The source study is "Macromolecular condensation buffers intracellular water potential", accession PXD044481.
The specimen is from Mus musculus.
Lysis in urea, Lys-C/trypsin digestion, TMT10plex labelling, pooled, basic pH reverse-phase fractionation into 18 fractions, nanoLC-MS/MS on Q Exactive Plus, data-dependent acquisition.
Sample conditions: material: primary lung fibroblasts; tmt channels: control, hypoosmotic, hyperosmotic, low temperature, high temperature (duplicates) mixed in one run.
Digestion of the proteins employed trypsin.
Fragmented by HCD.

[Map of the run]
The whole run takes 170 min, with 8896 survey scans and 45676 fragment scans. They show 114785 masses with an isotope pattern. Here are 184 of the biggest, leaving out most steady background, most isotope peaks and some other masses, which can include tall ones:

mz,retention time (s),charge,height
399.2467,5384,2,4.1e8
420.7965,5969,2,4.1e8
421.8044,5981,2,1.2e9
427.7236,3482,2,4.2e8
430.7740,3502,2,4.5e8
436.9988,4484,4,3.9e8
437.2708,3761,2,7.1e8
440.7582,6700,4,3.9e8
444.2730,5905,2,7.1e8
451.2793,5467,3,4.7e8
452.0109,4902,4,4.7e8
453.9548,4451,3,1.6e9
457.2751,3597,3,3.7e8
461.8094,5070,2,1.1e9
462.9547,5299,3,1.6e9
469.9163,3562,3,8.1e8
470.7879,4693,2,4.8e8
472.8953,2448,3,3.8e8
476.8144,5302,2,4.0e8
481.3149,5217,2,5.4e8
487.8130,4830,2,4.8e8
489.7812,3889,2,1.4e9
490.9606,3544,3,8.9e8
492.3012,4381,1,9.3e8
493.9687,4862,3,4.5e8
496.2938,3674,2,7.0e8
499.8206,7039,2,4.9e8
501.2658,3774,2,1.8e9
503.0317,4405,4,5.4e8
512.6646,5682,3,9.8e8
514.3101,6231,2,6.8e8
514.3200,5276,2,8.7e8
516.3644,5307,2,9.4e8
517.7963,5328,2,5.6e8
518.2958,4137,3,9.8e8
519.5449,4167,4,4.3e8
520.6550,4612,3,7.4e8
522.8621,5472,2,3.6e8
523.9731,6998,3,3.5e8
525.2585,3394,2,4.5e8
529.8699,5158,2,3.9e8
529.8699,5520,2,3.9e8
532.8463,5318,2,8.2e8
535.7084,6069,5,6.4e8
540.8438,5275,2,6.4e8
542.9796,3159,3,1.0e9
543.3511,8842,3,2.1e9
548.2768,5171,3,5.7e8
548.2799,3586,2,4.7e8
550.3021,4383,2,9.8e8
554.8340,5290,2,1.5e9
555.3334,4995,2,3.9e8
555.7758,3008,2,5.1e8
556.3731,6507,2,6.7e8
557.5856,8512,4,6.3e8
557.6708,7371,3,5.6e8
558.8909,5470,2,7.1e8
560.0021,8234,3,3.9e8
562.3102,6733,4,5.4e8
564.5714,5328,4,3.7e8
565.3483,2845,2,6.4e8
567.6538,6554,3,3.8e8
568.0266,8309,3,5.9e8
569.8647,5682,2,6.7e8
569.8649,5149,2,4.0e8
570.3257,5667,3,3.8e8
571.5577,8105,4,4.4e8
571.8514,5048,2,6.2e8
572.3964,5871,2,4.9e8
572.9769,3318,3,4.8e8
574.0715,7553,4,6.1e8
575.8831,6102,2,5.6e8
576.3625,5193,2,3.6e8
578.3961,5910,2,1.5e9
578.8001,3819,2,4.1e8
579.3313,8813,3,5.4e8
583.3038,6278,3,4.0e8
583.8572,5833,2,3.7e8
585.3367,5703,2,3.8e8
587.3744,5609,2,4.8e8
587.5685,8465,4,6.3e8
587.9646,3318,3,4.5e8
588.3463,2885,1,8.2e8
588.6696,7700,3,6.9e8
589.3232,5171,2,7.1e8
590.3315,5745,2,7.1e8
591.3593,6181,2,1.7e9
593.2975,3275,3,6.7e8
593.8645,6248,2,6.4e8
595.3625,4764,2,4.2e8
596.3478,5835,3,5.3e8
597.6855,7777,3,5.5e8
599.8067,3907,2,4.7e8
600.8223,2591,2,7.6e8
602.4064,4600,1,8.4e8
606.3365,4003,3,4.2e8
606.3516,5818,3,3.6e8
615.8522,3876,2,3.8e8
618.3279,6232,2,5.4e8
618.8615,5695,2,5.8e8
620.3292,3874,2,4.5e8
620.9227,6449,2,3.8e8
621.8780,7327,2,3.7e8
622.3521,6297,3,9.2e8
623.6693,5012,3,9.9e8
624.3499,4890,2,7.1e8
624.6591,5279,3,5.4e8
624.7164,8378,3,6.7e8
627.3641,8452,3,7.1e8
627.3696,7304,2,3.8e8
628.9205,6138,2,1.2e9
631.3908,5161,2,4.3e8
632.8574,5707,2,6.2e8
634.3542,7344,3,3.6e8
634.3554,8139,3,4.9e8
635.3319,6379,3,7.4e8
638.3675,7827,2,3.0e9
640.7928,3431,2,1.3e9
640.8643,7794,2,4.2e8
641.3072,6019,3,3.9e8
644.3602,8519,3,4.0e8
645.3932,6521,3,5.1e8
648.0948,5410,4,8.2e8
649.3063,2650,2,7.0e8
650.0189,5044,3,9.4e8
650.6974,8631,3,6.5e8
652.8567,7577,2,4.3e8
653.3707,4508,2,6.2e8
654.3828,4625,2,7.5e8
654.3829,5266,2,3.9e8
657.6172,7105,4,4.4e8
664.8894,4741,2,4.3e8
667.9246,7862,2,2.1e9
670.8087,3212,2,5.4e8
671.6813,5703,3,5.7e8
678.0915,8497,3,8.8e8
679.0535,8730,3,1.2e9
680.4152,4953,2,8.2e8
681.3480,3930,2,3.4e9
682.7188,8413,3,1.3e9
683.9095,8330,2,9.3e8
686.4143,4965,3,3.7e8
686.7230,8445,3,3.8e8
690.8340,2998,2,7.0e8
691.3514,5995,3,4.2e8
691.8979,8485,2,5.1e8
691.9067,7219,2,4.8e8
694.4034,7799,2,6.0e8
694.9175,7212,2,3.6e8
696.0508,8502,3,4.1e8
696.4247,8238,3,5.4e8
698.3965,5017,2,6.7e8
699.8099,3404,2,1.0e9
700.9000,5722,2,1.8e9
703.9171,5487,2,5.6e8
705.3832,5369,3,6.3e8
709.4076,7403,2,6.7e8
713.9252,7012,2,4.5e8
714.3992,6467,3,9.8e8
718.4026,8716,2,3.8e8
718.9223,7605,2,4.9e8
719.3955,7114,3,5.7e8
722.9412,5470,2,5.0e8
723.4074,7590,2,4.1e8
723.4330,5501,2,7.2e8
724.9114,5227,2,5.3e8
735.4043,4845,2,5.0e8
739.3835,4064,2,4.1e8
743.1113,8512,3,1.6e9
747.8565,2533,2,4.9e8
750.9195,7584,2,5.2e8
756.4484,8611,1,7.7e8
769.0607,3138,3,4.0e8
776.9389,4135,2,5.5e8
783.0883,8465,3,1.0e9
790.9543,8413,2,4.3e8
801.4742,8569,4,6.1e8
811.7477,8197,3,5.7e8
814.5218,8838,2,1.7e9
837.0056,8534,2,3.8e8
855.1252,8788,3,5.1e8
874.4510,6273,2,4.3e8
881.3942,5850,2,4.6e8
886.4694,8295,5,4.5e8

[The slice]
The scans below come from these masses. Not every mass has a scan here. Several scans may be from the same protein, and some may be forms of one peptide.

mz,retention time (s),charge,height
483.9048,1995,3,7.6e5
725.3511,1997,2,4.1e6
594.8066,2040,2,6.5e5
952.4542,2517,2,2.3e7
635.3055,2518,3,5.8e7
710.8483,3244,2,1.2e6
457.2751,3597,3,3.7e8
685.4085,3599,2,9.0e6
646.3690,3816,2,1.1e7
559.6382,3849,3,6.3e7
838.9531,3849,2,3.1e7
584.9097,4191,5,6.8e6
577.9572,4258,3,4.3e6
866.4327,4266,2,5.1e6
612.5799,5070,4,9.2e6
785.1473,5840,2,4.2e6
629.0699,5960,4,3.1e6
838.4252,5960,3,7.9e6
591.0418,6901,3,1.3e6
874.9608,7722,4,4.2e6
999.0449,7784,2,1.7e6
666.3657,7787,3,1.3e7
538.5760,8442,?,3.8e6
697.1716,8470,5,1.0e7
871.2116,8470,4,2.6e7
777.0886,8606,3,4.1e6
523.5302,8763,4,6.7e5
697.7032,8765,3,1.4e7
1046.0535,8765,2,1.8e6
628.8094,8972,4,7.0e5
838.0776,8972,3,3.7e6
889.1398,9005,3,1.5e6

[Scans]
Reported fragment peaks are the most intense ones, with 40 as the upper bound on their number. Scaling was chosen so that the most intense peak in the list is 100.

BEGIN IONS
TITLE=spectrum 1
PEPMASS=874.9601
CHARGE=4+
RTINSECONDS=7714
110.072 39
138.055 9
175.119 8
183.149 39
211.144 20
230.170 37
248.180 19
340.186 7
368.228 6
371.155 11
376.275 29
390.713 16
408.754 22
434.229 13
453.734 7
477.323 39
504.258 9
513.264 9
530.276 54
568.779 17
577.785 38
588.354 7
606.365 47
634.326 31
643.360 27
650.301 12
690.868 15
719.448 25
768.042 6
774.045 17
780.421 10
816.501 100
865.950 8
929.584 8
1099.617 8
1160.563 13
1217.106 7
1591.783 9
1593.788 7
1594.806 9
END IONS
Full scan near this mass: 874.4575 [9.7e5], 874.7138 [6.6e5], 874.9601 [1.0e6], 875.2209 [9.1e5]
Peaks accounted for: Imm-H = 110.07, int LP-CO = 183.15, int LP = 211.14, intact tag = 230.17, int PLE = 340.19, int PASD = 371.16, y1 = 376.28, b5^2 = 390.71, y5^2 = 408.75, b6^2 = 434.23, b7-H2O^2 = 453.73, y2 = 477.32, b8-H2O^2 = 504.26, b8^2 = 513.26, b3 = 530.28, b9-H2O^2 = 568.78, b9^2 = 577.79, y3-H2O = 588.35, y3 = 606.37, b10^2 = 634.33, b4 = 643.36, b11^2 = 690.87, y4 = 719.45, b5 = 780.42, y5 = 816.50, y6 = 929.58
Assignment: (+229.16)-NADLHSGTELIVDNSM(+15.99)APASDLALPLETK(+229.16)
Estimated probability: 0.99
Protein: Microtubule-associated protein 4 (Map4, P27546)

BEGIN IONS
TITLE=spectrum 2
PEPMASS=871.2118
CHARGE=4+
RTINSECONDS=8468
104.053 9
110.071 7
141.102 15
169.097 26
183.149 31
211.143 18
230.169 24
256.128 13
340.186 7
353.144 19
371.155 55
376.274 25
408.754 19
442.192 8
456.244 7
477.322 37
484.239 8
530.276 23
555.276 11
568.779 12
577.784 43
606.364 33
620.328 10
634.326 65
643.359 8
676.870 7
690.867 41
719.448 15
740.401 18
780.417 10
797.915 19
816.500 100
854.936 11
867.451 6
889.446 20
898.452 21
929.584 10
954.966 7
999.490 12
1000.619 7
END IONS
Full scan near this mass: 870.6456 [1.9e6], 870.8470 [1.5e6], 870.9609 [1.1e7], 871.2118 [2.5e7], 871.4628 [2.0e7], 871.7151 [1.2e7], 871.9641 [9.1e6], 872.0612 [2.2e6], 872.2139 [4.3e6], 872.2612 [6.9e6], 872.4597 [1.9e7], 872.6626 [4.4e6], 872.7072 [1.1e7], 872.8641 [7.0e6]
Peaks accounted for: Imm-M = 104.05, Imm-H = 110.07, int AP-CO = 141.10, int AP = 169.10, int LP-CO = 183.15, int LP = 211.14, intact tag = 230.17, int PAS = 256.13, int PLE = 340.19, int PASD = 371.16, y1 = 376.27, y5^2 = 408.75, y2 = 477.32, int PASDL = 484.24, b3 = 530.28, int PASDLA = 555.28, b9-H2O^2 = 568.78, b9^2 = 577.78, y3 = 606.36, b10^2 = 634.33, b4 = 643.36, b11^2 = 690.87, y4 = 719.45, b12^2 = 740.40, b5 = 780.42, b13^2 = 797.92, y5 = 816.50, b14^2 = 854.94, b6 = 867.45, b15-H2O^2 = 889.45, b15^2 = 898.45, y6 = 929.58, b16-H2O^2 = 954.97, b17^2 = 999.49, y7 = 1000.62
Assignment: (+229.16)-NADLHSGTELIVDNSMAPASDLALPLETK(+229.16) with an M+1 precursor
Estimated probability: 0.99
Protein: Microtubule-associated protein 4 (Map4, P27546)

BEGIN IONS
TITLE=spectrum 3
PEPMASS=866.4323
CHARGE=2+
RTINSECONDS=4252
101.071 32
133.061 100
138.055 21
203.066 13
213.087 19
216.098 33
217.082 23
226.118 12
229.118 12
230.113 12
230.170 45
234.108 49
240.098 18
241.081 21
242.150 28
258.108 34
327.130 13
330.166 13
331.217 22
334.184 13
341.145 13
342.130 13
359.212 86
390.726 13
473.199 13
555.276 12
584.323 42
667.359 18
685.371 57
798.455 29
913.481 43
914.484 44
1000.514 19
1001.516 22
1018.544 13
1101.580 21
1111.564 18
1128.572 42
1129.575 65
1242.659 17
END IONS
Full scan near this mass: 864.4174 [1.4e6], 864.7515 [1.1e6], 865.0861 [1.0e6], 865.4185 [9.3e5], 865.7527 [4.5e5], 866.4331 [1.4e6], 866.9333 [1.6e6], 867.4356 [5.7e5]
Peaks accounted for: Imm-Q = 101.07, y1 = 133.06, int DS = 203.07, y2-H2O = 216.10, y2-NH3 = 217.08, int PQ = 226.12, int LD = 229.12, int QT = 230.11, intact tag = 230.17, y2 = 234.11, int QE-H2O = 240.10, int QI = 242.15, int QE = 258.11, int TLD = 330.17, a1 = 331.22, b1 = 359.21, y4-H2O = 473.20, int PQTLD = 555.28, b3 = 584.32, b4-H2O = 667.36, b4 = 685.37, b5 = 798.46, b6 = 913.48, b6 13C = 914.48, b7 = 1000.51, b7 13C = 1001.52, b8 = 1128.57
Assignment: (+229.16)-EPQTLDSQIQETN
Estimated probability: 0.99
Protein: a variant or close relative of Microtubule-associated protein 4 (Map4, P27546)

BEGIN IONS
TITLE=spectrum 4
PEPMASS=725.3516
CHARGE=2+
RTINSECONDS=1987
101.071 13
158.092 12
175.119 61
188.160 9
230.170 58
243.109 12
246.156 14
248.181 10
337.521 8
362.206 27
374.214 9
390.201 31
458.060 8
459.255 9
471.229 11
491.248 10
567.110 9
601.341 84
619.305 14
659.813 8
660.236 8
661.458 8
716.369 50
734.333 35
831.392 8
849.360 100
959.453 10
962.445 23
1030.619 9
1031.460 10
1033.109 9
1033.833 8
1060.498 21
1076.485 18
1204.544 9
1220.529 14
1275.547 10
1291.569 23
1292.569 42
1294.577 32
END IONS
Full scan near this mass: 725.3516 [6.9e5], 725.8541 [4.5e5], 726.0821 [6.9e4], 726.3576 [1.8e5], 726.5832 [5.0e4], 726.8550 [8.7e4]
Peaks accounted for: Imm-Q = 101.07, y1-NH3 = 158.09, y1 = 175.12, intact tag = 230.17, int NQ = 243.11, y2 = 246.16, a1 = 362.21, y3 = 374.21, b1 = 390.20, y4-NH3 = 471.23, b2 = 491.25, y5 = 601.34, b3 = 619.31, y6 = 716.37, b4 = 734.33, y7 = 831.39, b5 = 849.36, y8 = 959.45, b6 = 962.45, y9 = 1060.50, b7 = 1076.49, b8 = 1204.54
Assignment: (+229.16)-C(+57.02)TQDDINQAR
Estimated probability: 0.99
Protein: Epidermal growth factor receptor substrate 15-like 1 (Eps15l1, Q60902)

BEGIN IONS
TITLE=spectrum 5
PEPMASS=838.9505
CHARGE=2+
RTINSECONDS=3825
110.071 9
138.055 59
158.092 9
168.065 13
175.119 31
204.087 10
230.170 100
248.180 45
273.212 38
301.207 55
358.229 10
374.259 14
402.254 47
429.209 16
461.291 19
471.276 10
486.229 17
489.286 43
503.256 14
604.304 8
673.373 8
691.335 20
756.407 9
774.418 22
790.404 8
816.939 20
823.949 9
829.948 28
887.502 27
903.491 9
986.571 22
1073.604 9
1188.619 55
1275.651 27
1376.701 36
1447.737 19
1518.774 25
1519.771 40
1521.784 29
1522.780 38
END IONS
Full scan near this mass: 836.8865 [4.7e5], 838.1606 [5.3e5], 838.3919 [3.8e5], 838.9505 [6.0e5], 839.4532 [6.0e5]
Peaks accounted for: y1-NH3 = 158.09, y1 = 175.12, intact tag = 230.17, a1 = 273.21, b1 = 301.21, a2 = 374.26, b2 = 402.25, y4-NH3 = 429.21, a3 = 461.29, b3-H2O = 471.28, y5-NH3 = 486.23, b3 = 489.29, y5 = 503.26, y6 = 604.30, b5 = 673.37, y7 = 691.34, b6-H2O = 756.41, b6 = 774.42, y8 = 790.40, p-H2O^2 = 829.95, b7 = 887.50, y9 = 903.49, b8 = 986.57, b9 = 1073.60, y12 = 1188.62, y13 = 1275.65, y14 = 1376.70
Assignment: (+229.16)-ATSPSTLVSTGPSSR
Estimated probability: 0.99
Protein: Microtubule-associated protein 4 (Map4, P27546)

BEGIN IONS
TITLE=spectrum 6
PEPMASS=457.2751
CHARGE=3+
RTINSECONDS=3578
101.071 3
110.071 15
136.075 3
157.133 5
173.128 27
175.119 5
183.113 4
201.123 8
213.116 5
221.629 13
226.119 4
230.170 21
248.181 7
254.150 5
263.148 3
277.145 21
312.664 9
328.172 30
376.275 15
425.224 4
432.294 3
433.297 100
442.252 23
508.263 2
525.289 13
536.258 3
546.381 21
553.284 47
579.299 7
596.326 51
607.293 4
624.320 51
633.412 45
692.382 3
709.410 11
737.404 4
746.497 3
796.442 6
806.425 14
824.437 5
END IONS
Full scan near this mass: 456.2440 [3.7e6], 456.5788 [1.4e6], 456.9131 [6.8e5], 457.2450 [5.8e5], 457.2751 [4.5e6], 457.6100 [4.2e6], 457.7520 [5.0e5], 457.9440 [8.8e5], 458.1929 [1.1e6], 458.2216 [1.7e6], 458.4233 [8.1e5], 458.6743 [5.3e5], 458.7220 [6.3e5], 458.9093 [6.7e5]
Peaks accounted for: Imm-Q = 101.07, int IS-CO = 173.13, int IS-H2O = 183.11, int IS = 201.12, b5^2 = 213.12, int PQ = 226.12, intact tag = 230.17, b6^2 = 277.15, b7^2 = 312.66, b4 = 328.17, y1 = 376.28, b5 = 425.22, y2 = 433.30, a6 = 525.29, b6-NH3 = 536.26, y3 = 546.38, b6 = 553.28, a7 = 596.33, b7-NH3 = 607.29, b7 = 624.32, y4 = 633.41, a8 = 709.41, b8 = 737.40, y5 = 746.50, a9 = 796.44, b9-H2O = 806.43, b9 = 824.44
Assignment: RGGGPQAISIGK(+229.16)
Estimated probability: 0.99
Protein: Bone morphogenetic protein 1 (Bmp1, P98063) (or a close relative)

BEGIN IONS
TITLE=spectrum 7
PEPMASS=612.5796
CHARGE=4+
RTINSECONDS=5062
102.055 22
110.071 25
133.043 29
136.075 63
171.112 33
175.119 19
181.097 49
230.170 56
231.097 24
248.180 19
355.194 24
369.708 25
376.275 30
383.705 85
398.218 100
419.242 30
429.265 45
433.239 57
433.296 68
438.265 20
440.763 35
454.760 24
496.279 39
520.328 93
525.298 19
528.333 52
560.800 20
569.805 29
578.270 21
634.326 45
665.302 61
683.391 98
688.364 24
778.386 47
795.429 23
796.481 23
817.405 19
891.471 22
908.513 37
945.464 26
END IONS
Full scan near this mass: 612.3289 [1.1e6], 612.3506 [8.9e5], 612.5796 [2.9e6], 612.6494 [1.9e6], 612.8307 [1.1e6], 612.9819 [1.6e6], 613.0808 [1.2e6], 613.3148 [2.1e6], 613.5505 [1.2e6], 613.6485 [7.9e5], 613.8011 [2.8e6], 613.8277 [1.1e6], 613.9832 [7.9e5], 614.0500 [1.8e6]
Peaks accounted for: Imm-E = 102.06, Imm-H = 110.07, Imm-Y = 136.08, int GI = 171.11, intact tag = 230.17, int TE = 231.10, b5^2 = 369.71, y1 = 376.28, b6^2 = 398.22, y2 = 433.30, b2 = 438.27, b7^2 = 454.76, b8-H2O^2 = 496.28, y3 = 520.33, b3 = 525.30, b9-H2O^2 = 560.80, b9^2 = 569.81, b10^2 = 634.33, y4 = 683.39, b6 = 795.43, y5 = 796.48, b14-NH3^2 = 817.41, b7 = 908.51
Assignment: (+229.16)-AHSVNGITEEANPTIYSGK(+229.16) with an M+1 precursor
Estimated probability: 0.98
Protein: Cold shock domain-containing protein E1 (Csde1, Q91W50)

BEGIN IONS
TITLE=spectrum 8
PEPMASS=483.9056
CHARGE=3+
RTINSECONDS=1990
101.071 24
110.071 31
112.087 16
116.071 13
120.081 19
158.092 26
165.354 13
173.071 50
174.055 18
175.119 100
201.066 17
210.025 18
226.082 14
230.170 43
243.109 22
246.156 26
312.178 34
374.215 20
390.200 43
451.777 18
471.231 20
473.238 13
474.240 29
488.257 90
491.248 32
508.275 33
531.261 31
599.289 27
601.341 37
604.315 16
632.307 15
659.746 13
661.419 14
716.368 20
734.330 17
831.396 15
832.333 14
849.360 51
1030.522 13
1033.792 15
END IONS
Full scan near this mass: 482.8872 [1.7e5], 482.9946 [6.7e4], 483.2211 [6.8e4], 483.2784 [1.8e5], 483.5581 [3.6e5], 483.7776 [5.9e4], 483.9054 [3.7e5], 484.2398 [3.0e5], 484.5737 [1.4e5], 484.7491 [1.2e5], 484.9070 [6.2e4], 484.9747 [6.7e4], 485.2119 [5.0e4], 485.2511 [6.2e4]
The same neutral mass as scan 4, at another charge and at about the same time. Recurring here: that scan's b4, b5, y1, y2, y3, y5, y6 and y7.
Peaks accounted for: Imm-Q = 101.07, Imm-R-NH3 = 112.09, y1-NH3 = 158.09, y1 = 175.12, intact tag = 230.17, int NQ = 243.11, y2 = 246.16, y3 = 374.22, b1 = 390.20, y4-NH3 = 471.23, b2-H2O = 473.24, y4 = 488.26, b2 = 491.25, y5 = 601.34, y6 = 716.37, b4 = 734.33, y7 = 831.40, b5-NH3 = 832.33, b5 = 849.36
Assignment: (+229.16)-C(+57.02)TQDDINQAR
Estimated probability: 0.90
Protein: Epidermal growth factor receptor substrate 15-like 1 (Eps15l1, Q60902)

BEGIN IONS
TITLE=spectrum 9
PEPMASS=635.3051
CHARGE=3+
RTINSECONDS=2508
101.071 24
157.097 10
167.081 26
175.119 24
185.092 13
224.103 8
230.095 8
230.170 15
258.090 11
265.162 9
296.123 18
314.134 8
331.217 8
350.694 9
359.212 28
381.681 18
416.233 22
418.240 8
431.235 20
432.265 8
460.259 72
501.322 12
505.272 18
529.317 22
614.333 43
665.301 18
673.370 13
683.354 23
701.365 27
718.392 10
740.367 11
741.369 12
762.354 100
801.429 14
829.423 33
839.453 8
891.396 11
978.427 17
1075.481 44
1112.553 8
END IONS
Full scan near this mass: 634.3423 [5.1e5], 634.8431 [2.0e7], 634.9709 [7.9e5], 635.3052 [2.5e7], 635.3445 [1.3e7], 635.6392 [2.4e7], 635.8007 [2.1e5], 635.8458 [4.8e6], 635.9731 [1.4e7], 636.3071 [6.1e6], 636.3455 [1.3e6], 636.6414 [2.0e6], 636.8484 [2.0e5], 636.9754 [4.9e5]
Peaks accounted for: Imm-Q = 101.07, int GV = 157.10, int PS-H2O = 167.08, y1 = 175.12, int PS = 185.09, int PC(+57.02)-CO = 230.10, intact tag = 230.17, int PC(+57.02) = 258.09, int PSE-H2O = 296.12, int PSE = 314.13, a1 = 331.22, b1 = 359.21, y7^2 = 381.68, y4 = 418.24, a2 = 432.27, b2 = 460.26, y5 = 505.27, a3 = 529.32, b4 = 614.33, y6 = 665.30, a5 = 673.37, b5-H2O = 683.35, b5 = 701.37, y7 = 762.35, a6 = 801.43, b6 = 829.42, y8 = 891.40, y9 = 978.43, y10 = 1075.48
Assignment: (+229.16)-ETPGSQPSEPC(+57.02)SGVSR
Estimated probability: 0.99
Protein: Microtubule-associated protein 4 (Map4, P27546)

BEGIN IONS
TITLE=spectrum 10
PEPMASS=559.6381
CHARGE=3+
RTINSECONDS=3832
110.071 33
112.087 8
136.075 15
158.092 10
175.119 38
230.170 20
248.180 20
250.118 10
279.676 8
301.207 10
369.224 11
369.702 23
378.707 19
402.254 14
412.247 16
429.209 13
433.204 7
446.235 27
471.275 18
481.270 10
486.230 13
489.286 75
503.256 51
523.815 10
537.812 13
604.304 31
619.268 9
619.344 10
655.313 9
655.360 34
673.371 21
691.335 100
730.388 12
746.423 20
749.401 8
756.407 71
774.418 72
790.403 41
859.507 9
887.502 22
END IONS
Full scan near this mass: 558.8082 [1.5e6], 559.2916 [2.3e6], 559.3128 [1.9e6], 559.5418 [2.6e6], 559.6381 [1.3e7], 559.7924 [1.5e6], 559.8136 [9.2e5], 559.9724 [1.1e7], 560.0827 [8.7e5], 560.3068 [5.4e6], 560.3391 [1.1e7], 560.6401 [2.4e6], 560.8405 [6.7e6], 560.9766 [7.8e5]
Same neutral mass as scan 5, in a different charge state and at about the same time. Recurring here: scan 5's b5, b6, b7, y1, y5, y6, y7 and y8.
Peaks accounted for: Imm-R-NH3 = 112.09, y1-NH3 = 158.09, y1 = 175.12, intact tag = 230.17, b1 = 301.21, b2 = 402.25, y4-NH3 = 429.21, y4 = 446.24, b3-H2O = 471.28, y5-NH3 = 486.23, b3 = 489.29, y5 = 503.26, y6 = 604.30, b5-H2O = 655.36, b5 = 673.37, y7 = 691.34, a6 = 746.42, b6-H2O = 756.41, b6 = 774.42, y8 = 790.40, a7 = 859.51, b7 = 887.50
Assignment: (+229.16)-ATSPSTLVSTGPSSR
Estimated probability: 0.99
Protein: Microtubule-associated protein 4 (Map4, P27546)

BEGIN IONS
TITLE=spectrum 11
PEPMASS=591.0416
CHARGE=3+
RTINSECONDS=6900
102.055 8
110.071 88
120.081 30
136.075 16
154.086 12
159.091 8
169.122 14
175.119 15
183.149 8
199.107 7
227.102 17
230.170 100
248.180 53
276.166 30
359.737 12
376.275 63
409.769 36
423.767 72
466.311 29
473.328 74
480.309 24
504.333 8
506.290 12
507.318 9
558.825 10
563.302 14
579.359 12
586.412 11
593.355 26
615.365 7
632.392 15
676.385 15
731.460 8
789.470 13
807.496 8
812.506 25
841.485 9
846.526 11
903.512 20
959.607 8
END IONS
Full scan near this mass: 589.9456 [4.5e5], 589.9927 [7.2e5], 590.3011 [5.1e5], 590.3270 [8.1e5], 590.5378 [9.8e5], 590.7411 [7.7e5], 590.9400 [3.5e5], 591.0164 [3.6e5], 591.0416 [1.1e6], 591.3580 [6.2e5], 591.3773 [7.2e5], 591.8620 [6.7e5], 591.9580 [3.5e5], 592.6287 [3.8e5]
Peaks accounted for: Imm-E = 102.06, intact tag = 230.17, b2^2 = 359.74, y1 = 376.28, b3^2 = 423.77, y2 = 473.33, b4^2 = 480.31, y3 = 586.41, b6^2 = 593.36, y5 = 812.51, b3 = 846.53, b4 = 959.61
Assignment: (+229.16)-K(+229.16)MQLPELPK(+229.16)
Estimated probability: 0.99
Protein: Tyrosine-protein kinase JAK1 (Jak1, P52332)

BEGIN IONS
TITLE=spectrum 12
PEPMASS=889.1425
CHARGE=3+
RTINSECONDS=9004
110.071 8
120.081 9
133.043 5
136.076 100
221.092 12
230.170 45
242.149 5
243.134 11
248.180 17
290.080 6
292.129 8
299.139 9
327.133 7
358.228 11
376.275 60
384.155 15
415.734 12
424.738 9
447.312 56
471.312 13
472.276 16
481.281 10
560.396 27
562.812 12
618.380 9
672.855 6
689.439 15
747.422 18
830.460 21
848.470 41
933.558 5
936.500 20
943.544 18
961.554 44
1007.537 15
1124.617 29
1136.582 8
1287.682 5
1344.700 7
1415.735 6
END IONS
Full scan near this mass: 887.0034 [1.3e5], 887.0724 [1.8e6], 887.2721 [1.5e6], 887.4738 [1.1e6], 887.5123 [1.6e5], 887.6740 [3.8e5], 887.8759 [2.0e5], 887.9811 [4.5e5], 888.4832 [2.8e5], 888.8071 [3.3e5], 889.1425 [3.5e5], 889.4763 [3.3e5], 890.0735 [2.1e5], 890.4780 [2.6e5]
Peaks accounted for: Imm-F = 120.08, Imm-C(cam) = 133.04, Imm-Y = 136.08, int YG = 221.09, intact tag = 230.17, int GAL = 242.15, int LE = 243.13, int C(+57.02)E = 290.08, int YGA = 292.13, int YY-CO = 299.14, int YY = 327.13, b1 = 358.23, y1 = 376.28, int YYG = 384.16, y2 = 447.31, b2 = 471.31, y3 = 560.40, b3 = 618.38, y4 = 689.44, b4 = 747.42, b5-H2O = 830.46, b5 = 848.47, a6 = 933.56, y6 = 936.50, b6-H2O = 943.54, b6 = 961.55, y7 = 1007.54, b7 = 1124.62, y8 = 1136.58, b8 = 1287.68, b9 = 1344.70, b10 = 1415.74
Assignment: (+229.16)-QIFETIYYGALEASC(+57.02)ELAK(+229.16) with an M+1 precursor
Estimated probability: 0.99
Protein: Ribonucleoside-diphosphate reductase large subunit (Rrm1, P07742)

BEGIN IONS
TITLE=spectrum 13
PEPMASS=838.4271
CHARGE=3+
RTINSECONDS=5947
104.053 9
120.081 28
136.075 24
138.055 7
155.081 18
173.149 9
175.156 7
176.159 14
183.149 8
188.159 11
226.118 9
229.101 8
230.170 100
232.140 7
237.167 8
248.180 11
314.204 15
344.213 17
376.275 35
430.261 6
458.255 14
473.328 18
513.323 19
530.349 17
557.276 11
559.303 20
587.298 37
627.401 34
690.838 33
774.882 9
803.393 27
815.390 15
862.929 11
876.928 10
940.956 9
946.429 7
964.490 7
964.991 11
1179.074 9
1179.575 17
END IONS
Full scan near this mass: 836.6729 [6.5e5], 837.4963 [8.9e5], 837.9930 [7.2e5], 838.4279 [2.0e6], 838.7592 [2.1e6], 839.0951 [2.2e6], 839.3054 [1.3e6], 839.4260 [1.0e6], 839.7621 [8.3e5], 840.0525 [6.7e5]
Peaks accounted for: Imm-M = 104.05, Imm-Y = 136.08, intact tag = 230.17, b1 = 344.21, y1 = 376.28, a2 = 430.26, b2 = 458.26, y4^2 = 513.32, a3 = 559.30, b3 = 587.30, b5 = 815.39, b6 = 946.43
Assignment: (+229.16)-NNEPMMYTYDEYK(+229.16)K(+229.16)
Estimated probability: 0.99
Protein: Collagen alpha-1(VIII) chain (Col8a1, Q00780)

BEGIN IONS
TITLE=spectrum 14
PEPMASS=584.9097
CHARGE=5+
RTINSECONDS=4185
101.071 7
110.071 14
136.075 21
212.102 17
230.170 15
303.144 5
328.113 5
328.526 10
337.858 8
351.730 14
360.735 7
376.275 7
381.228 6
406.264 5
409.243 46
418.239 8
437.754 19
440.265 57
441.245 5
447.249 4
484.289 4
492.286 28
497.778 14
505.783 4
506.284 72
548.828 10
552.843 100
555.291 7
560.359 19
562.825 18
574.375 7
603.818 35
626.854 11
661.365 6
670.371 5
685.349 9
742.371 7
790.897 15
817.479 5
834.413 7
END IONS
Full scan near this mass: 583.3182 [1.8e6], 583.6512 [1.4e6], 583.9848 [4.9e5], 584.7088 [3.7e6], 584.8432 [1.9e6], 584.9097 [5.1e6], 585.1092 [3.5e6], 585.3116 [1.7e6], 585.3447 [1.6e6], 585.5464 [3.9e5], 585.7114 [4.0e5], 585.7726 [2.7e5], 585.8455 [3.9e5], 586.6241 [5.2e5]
Peaks accounted for: Imm-Q = 101.07, Imm-H = 110.07, Imm-Y = 136.08, int PN = 212.10, intact tag = 230.17, int PDD = 328.11, b5^3 = 337.86, b2^2 = 351.73, y1 = 376.28, b3^2 = 409.24, b7^3 = 418.24, b4^2 = 437.75, y5^2 = 440.27, b8^3 = 447.25, y6^2 = 497.78, b5^2 = 506.28, y7^2 = 555.29, y3 = 560.36, b6^2 = 562.83, y8^2 = 603.82, b7^2 = 626.85, b8-H2O^2 = 661.37, b8^2 = 670.37, y9^2 = 685.35, y10^2 = 742.37, y11^2 = 790.90, b3 = 817.48, y12^2 = 834.41
Assignment: (+229.16)-K(+229.16)DN(+0.98)GHIQSPNYPDDYRPSK(+229.16) with an M+1 precursor
Estimated probability: 0.90
Protein: Bone morphogenetic protein 1 (Bmp1, P98063)

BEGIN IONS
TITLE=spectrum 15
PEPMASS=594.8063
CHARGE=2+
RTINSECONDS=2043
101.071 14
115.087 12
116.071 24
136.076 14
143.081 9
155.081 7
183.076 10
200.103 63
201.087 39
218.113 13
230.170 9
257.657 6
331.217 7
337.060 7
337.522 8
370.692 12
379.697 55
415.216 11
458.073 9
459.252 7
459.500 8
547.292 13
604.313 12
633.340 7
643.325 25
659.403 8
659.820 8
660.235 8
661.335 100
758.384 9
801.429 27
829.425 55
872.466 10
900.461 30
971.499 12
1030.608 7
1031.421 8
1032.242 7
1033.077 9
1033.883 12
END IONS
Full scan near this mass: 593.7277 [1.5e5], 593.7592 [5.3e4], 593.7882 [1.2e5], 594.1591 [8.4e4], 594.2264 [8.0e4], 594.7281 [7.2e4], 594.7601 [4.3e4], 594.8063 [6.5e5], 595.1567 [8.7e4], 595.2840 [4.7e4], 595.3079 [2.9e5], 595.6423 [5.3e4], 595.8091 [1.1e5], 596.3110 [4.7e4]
Peaks accounted for: Imm-Q = 101.07, int AA-CO = 115.09, int AA = 143.08, int GP = 155.08, y2-H2O = 200.10, y2-NH3 = 201.09, y2 = 218.11, intact tag = 230.17, b1 = 331.22, b3 = 547.29, b4 = 604.31, a5 = 633.34, b5-H2O = 643.33, b5 = 661.34, b6 = 758.38, a7 = 801.43, b7 = 829.43, a8 = 872.47, b8 = 900.46, b9 = 971.50
Assignment: (+229.16)-TSEGGPAAAQA
Estimated probability: 0.99
Protein: Death-inducer obliterator 1 (Dido1, Q8C9B9)

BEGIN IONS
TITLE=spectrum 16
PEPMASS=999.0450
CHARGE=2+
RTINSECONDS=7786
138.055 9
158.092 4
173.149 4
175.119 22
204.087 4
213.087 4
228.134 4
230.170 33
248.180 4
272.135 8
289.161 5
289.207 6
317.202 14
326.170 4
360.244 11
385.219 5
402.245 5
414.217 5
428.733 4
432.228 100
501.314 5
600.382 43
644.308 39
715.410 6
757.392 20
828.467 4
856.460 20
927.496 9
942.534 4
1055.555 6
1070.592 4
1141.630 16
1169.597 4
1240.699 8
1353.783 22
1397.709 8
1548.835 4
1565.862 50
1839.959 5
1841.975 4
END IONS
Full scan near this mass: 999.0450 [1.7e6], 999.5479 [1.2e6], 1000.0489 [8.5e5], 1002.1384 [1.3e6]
Peaks accounted for: y1-NH3 = 158.09, y1 = 175.12, int DP = 213.09, int NI = 228.13, intact tag = 230.17, y2-NH3 = 272.14, y2 = 289.16, a1 = 289.21, b1 = 317.20, int PDL = 326.17, y3-NH3 = 385.22, y3 = 402.25, b2-H2O = 414.22, b2 = 432.23, y4 = 501.31, y5 = 600.38, b4 = 644.31, y6 = 715.41, b5 = 757.39, a6 = 828.47, b6 = 856.46, b7 = 927.50, y8 = 942.53, b8 = 1055.56, y9 = 1070.59, y10 = 1141.63, b9 = 1169.60, y11 = 1240.70, y12 = 1353.78, b11 = 1397.71, y14-NH3 = 1548.84, y14 = 1565.86
Assignment: (+229.16)-SDPDLVAQNIDVVLNR
Estimated probability: 0.99
Protein: Nuclear RNA export factor 1 (Nxf1, Q99JX7)

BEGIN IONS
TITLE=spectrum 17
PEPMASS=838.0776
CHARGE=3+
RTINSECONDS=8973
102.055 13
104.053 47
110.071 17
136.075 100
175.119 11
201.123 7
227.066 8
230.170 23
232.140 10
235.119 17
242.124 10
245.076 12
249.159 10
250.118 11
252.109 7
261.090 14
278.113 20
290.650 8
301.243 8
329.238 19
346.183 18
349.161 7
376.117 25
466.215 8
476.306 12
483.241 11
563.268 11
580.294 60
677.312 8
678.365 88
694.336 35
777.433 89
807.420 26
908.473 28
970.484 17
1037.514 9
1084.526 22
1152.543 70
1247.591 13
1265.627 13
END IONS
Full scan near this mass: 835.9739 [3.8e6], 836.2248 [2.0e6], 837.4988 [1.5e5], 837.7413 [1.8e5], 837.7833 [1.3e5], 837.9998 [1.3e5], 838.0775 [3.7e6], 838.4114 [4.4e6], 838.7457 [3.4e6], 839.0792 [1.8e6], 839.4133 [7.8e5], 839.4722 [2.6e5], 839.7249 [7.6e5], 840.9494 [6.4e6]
Peaks accounted for: Imm-E = 102.06, Imm-M = 104.05, Imm-H = 110.07, Imm-Y = 136.08, y1 = 175.12, int ED-H2O = 227.07, intact tag = 230.17, y2 = 232.14, int PH = 235.12, y4^2 = 242.12, int ED = 245.08, int YN-CO = 250.12, int HN = 252.11, int ME = 261.09, int YN = 278.11, y5^2 = 290.65, a1 = 301.24, b1 = 329.24, y3 = 346.18, int NPH = 349.16, int MED = 376.12, y4-NH3 = 466.22, b2 = 476.31, y4 = 483.24, y5-NH3 = 563.27, y5 = 580.29, y6-NH3 = 677.31, b4 = 678.37, y6 = 694.34, b5 = 777.43, y7 = 807.42, b6 = 908.47, y8 = 970.48, b7 = 1037.51, y9 = 1084.53, b8 = 1152.54, y10 = 1247.59, b9 = 1265.63
Assignment: (+229.16)-VFSDVMEDLYNYINPHNGR
Estimated probability: 0.99
Protein: Ribonucleoside-diphosphate reductase large subunit (Rrm1, P07742)

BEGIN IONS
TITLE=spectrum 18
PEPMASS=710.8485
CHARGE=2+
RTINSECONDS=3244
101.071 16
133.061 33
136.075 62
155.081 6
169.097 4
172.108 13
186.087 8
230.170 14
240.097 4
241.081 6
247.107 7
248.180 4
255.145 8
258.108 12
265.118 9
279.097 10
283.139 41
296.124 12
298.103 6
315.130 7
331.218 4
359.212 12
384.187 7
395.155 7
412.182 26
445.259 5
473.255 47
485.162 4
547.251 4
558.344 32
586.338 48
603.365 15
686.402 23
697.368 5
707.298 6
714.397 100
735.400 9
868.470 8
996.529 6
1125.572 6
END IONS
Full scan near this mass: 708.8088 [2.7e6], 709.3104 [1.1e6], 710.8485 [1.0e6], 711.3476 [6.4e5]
Peaks accounted for: Imm-Q = 101.07, y1 = 133.06, Imm-Y = 136.08, int PG = 155.08, int GQ = 186.09, intact tag = 230.17, int QE-H2O = 240.10, int QE = 258.11, y2-NH3 = 279.10, int QPG = 283.14, y2 = 296.12, int GQE = 315.13, a1 = 331.22, b1 = 359.21, int PGQE = 412.18, a2 = 445.26, b2 = 473.26, a3 = 558.34, b3 = 586.34, a4 = 686.40, b4-NH3 = 697.37, y6 = 707.30, b4 = 714.40, b6 = 868.47, b7 = 996.53, b8 = 1125.57
Assignment: (+229.16)-ENIQPGQEYN
Estimated probability: 0.99
Protein: Bone morphogenetic protein 1 (Bmp1, P98063) (or a close relative)

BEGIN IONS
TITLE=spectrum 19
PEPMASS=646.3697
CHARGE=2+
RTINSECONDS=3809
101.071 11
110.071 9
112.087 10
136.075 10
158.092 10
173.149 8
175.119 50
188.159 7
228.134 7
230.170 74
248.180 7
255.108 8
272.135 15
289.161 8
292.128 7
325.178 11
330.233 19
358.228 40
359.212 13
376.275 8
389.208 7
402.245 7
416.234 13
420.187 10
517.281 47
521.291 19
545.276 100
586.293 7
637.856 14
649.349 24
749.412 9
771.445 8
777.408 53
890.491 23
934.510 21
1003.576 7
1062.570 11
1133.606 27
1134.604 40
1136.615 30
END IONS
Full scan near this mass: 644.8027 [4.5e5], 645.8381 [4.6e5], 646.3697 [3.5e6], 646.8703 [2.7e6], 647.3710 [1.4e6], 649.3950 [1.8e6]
Peaks accounted for: Imm-Q = 101.07, Imm-R-NH3 = 112.09, Imm-Y = 136.08, y1-NH3 = 158.09, y1 = 175.12, int IN = 228.13, intact tag = 230.17, y2-NH3 = 272.14, y2 = 289.16, int YQ = 292.13, a1 = 330.23, b1 = 358.23, y3 = 402.25, int YQQ = 420.19, b2 = 521.29, p-NH3^2 = 637.86, b3 = 649.35, a4 = 749.41, y6 = 771.45, b4 = 777.41, b5 = 890.49, y7 = 934.51, b6 = 1003.58
Assignment: (+229.16)-QYQQIINR
Estimated probability: 0.99
Protein: RelA-associated inhibitor (Ppp1r13l, Q5I1X5)

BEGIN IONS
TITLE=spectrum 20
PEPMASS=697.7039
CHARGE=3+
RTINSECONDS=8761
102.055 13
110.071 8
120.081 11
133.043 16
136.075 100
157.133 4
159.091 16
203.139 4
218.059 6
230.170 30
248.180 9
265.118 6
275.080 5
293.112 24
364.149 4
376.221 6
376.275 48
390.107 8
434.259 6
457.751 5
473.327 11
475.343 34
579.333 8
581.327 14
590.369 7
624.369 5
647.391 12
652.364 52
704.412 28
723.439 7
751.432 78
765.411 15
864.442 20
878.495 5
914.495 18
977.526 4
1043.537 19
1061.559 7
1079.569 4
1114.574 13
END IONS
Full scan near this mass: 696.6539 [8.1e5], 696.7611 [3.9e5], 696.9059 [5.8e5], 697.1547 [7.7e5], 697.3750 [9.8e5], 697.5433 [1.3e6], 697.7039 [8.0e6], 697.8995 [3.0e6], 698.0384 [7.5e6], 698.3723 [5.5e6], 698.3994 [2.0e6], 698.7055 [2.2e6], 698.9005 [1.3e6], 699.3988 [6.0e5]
Peaks accounted for: Imm-E = 102.06, Imm-F = 120.08, Imm-C(cam) = 133.04, Imm-Y = 136.08, int C(+57.02)G = 218.06, intact tag = 230.17, int YE-CO = 265.12, int C(+57.02)GG = 275.08, int YE = 293.11, int YEA = 364.15, y1 = 376.28, int C(+57.02)GGD = 390.11, b2 = 434.26, y2 = 475.34, b3 = 581.33, y3 = 590.37, a4 = 624.37, y4 = 647.39, b4 = 652.36, y5 = 704.41, a5 = 723.44, b5 = 751.43, y6 = 864.44, b6 = 914.50, y7 = 977.53, b7 = 1043.54, b8 = 1114.57
Assignment: (+229.16)-GFFAVYEAIC(+57.02)GGDVK(+229.16)
Estimated probability: 0.99
Protein: Bone morphogenetic protein 1 (Bmp1, P98063)

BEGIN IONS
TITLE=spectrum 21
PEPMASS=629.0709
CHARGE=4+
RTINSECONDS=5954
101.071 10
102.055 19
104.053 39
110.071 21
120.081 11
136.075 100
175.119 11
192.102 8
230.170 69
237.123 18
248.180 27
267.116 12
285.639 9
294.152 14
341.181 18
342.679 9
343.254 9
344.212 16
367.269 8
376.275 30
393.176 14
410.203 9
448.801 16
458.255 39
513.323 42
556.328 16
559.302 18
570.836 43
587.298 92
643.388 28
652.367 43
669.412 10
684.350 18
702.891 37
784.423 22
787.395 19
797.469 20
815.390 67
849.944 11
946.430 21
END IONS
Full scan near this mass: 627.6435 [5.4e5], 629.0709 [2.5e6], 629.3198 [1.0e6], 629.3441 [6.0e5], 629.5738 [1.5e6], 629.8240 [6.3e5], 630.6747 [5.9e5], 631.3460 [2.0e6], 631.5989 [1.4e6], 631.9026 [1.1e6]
Same neutral mass as scan 13, in a different charge state and at about the same time. The peaks in common include scan 13's b1, b2, b3, b5, b6, y1 and y4^2.
Peaks accounted for: Imm-E = 102.06, Imm-M = 104.05, Imm-Y = 136.08, intact tag = 230.17, b1 = 344.21, y2^2 = 367.27, y1 = 376.28, y3^2 = 448.80, b2 = 458.26, y4^2 = 513.32, a3 = 559.30, y5^2 = 570.84, b3 = 587.30, y6^2 = 652.37, b4 = 684.35, y7^2 = 702.89, y8^2 = 784.42, a5 = 787.40, b5 = 815.39, y9^2 = 849.94, b6 = 946.43
Assignment: (+229.16)-NNEPMMYTYDEYK(+229.16)K(+229.16)
Estimated probability: 0.99
Protein: Collagen alpha-1(VIII) chain (Col8a1, Q00780)

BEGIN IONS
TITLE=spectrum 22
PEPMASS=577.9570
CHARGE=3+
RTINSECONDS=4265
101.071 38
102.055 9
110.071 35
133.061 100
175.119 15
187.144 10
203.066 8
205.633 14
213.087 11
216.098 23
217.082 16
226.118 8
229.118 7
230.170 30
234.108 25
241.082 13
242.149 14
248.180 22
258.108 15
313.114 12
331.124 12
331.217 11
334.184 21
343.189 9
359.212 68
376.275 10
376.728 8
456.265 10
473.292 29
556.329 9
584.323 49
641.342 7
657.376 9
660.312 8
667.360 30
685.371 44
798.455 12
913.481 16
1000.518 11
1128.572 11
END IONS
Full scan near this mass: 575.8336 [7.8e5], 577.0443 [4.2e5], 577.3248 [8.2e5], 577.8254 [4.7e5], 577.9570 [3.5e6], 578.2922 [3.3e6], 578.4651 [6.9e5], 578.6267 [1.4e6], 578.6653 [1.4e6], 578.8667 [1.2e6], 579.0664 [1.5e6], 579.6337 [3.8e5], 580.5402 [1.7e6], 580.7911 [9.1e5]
Same neutral mass as scan 3, in a different charge state and at about the same time. Shared peaks include scan 3's b3, b4, b5, b6, b7, b8, y1 and y2.
Peaks accounted for: Imm-Q = 101.07, Imm-E = 102.06, y1 = 133.06, int DS = 203.07, y2-H2O = 216.10, y2-NH3 = 217.08, int PQ = 226.12, int LD = 229.12, intact tag = 230.17, y2 = 234.11, int QI = 242.15, int QE = 258.11, int DSQ-H2O = 313.11, int DSQ = 331.12, a1 = 331.22, b1 = 359.21, b2 = 456.27, a3 = 556.33, b3 = 584.32, a4 = 657.38, b4-H2O = 667.36, b4 = 685.37, b5 = 798.46, b6 = 913.48, b7 = 1000.52, b8 = 1128.57
Assignment: (+229.16)-EPQTLDSQIQETN
Estimated probability: 0.99
Protein: a variant or close relative of Microtubule-associated protein 4 (Map4, P27546)

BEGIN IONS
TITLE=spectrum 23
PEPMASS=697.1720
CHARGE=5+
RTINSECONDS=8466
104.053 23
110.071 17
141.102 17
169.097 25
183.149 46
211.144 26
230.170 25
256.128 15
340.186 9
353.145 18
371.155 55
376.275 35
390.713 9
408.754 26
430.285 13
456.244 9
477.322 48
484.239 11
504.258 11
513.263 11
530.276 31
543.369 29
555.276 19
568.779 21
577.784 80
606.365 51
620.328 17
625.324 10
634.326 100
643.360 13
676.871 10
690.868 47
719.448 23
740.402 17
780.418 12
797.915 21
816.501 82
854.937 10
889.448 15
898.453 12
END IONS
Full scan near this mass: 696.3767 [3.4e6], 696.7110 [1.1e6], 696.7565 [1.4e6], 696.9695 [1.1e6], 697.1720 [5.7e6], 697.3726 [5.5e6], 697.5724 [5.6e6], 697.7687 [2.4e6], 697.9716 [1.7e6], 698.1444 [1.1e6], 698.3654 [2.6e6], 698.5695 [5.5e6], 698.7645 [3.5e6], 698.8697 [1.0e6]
Peaks accounted for: Imm-M = 104.05, Imm-H = 110.07, int AP-CO = 141.10, int AP = 169.10, int LP-CO = 183.15, int LP = 211.14, intact tag = 230.17, int PAS = 256.13, int PLE = 340.19, int PASD = 371.16, y1 = 376.28, b5^2 = 390.71, y5^2 = 408.75, y2 = 477.32, int PASDL = 484.24, b8-H2O^2 = 504.26, b8^2 = 513.26, b3 = 530.28, int PASDLA = 555.28, b9-H2O^2 = 568.78, b9^2 = 577.78, y3 = 606.37, b10-H2O^2 = 625.32, b10^2 = 634.33, b4 = 643.36, b11^2 = 690.87, y4 = 719.45, b12^2 = 740.40, b5 = 780.42, b13^2 = 797.92, y5 = 816.50, b14^2 = 854.94, b15-H2O^2 = 889.45, b15^2 = 898.45
Assignment: (+229.16)-NADLHSGTELIVDNSMAPASDLALPLETK(+229.16) with an M+1 precursor
Estimated probability: 0.99
Protein: Microtubule-associated protein 4 (Map4, P27546)

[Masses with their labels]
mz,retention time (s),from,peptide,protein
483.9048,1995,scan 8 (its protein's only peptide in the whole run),(+229.16)-C(+57.02)TQDDINQAR,Eps15l1 (rests on one peptide)
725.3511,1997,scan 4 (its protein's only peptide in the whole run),(+229.16)-C(+57.02)TQDDINQAR,Eps15l1 (rests on one peptide)
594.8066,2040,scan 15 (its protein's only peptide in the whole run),(+229.16)-TSEGGPAAAQA,Dido1 (rests on one peptide)
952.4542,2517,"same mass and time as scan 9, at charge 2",(+229.16)-ETPGSQPSEPC(+57.02)SGVSR,Map4
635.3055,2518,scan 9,(+229.16)-ETPGSQPSEPC(+57.02)SGVSR,Map4
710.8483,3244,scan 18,(+229.16)-ENIQPGQEYN,Bmp1 (or a close relative)
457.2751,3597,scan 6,RGGGPQAISIGK(+229.16),Bmp1 (or a close relative)
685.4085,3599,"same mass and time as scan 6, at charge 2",RGGGPQAISIGK(+229.16),Bmp1 (or a close relative)
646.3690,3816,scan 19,(+229.16)-QYQQIINR,Ppp1r13l
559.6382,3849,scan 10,(+229.16)-ATSPSTLVSTGPSSR,Map4
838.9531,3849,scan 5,(+229.16)-ATSPSTLVSTGPSSR,Map4
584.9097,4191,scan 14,(+229.16)-K(+229.16)DN(+0.98)GHIQSPNYPDDYRPSK(+229.16) with an M+1 precursor,Bmp1
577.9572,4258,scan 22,(+229.16)-EPQTLDSQIQETN,a variant or close relative of Map4
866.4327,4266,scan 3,(+229.16)-EPQTLDSQIQETN,a variant or close relative of Map4
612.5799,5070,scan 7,(+229.16)-AHSVNGITEEANPTIYSGK(+229.16) with an M+1 precursor,Csde1
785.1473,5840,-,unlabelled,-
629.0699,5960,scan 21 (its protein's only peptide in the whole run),(+229.16)-NNEPMMYTYDEYK(+229.16)K(+229.16),Col8a1 (rests on one peptide)
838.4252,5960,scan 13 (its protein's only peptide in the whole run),(+229.16)-NNEPMMYTYDEYK(+229.16)K(+229.16),Col8a1 (rests on one peptide)
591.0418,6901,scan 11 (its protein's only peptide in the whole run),(+229.16)-K(+229.16)MQLPELPK(+229.16),Jak1 (rests on one peptide)
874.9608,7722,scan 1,(+229.16)-NADLHSGTELIVDNSM(+15.99)APASDLALPLETK(+229.16),Map4
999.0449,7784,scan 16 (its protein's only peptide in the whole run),(+229.16)-SDPDLVAQNIDVVLNR,Nxf1 (rests on one peptide)
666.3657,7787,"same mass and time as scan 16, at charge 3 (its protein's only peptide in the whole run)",(+229.16)-SDPDLVAQNIDVVLNR,Nxf1 (rests on one peptide)
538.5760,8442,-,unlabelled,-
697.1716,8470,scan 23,(+229.16)-NADLHSGTELIVDNSMAPASDLALPLETK(+229.16) with an M+1 precursor,Map4
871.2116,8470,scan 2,(+229.16)-NADLHSGTELIVDNSMAPASDLALPLETK(+229.16) with an M+1 precursor,Map4
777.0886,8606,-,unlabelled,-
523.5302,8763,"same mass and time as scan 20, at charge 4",(+229.16)-GFFAVYEAIC(+57.02)GGDVK(+229.16),Bmp1
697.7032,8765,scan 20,(+229.16)-GFFAVYEAIC(+57.02)GGDVK(+229.16),Bmp1
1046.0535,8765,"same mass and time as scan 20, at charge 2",(+229.16)-GFFAVYEAIC(+57.02)GGDVK(+229.16),Bmp1
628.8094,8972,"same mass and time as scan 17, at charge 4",(+229.16)-VFSDVMEDLYNYINPHNGR,Rrm1
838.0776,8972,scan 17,(+229.16)-VFSDVMEDLYNYINPHNGR,Rrm1
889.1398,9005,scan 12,(+229.16)-QIFETIYYGALEASC(+57.02)ELAK(+229.16) with an M+1 precursor,Rrm1

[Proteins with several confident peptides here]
- Scans 1, 2, 3, 5, 9, 10, 22 and 23: 4 peptides of Microtubule-associated protein 4 (Map4, P27546) or of its close relatives.
- Scans 6, 14, 18 and 20: 4 peptides of Bone morphogenetic protein 1 (Bmp1, P98063). These scans cover residues 197-208, 244-253 and 431-464 of its 991 residues. 2 of the peptides could also come from a close relative.
- Scans 12 and 17: 2 peptides of Ribonucleoside-diphosphate reductase large subunit (Rrm1, P07742). These scans cover residues 93-111 and 530-548 of its 792 residues.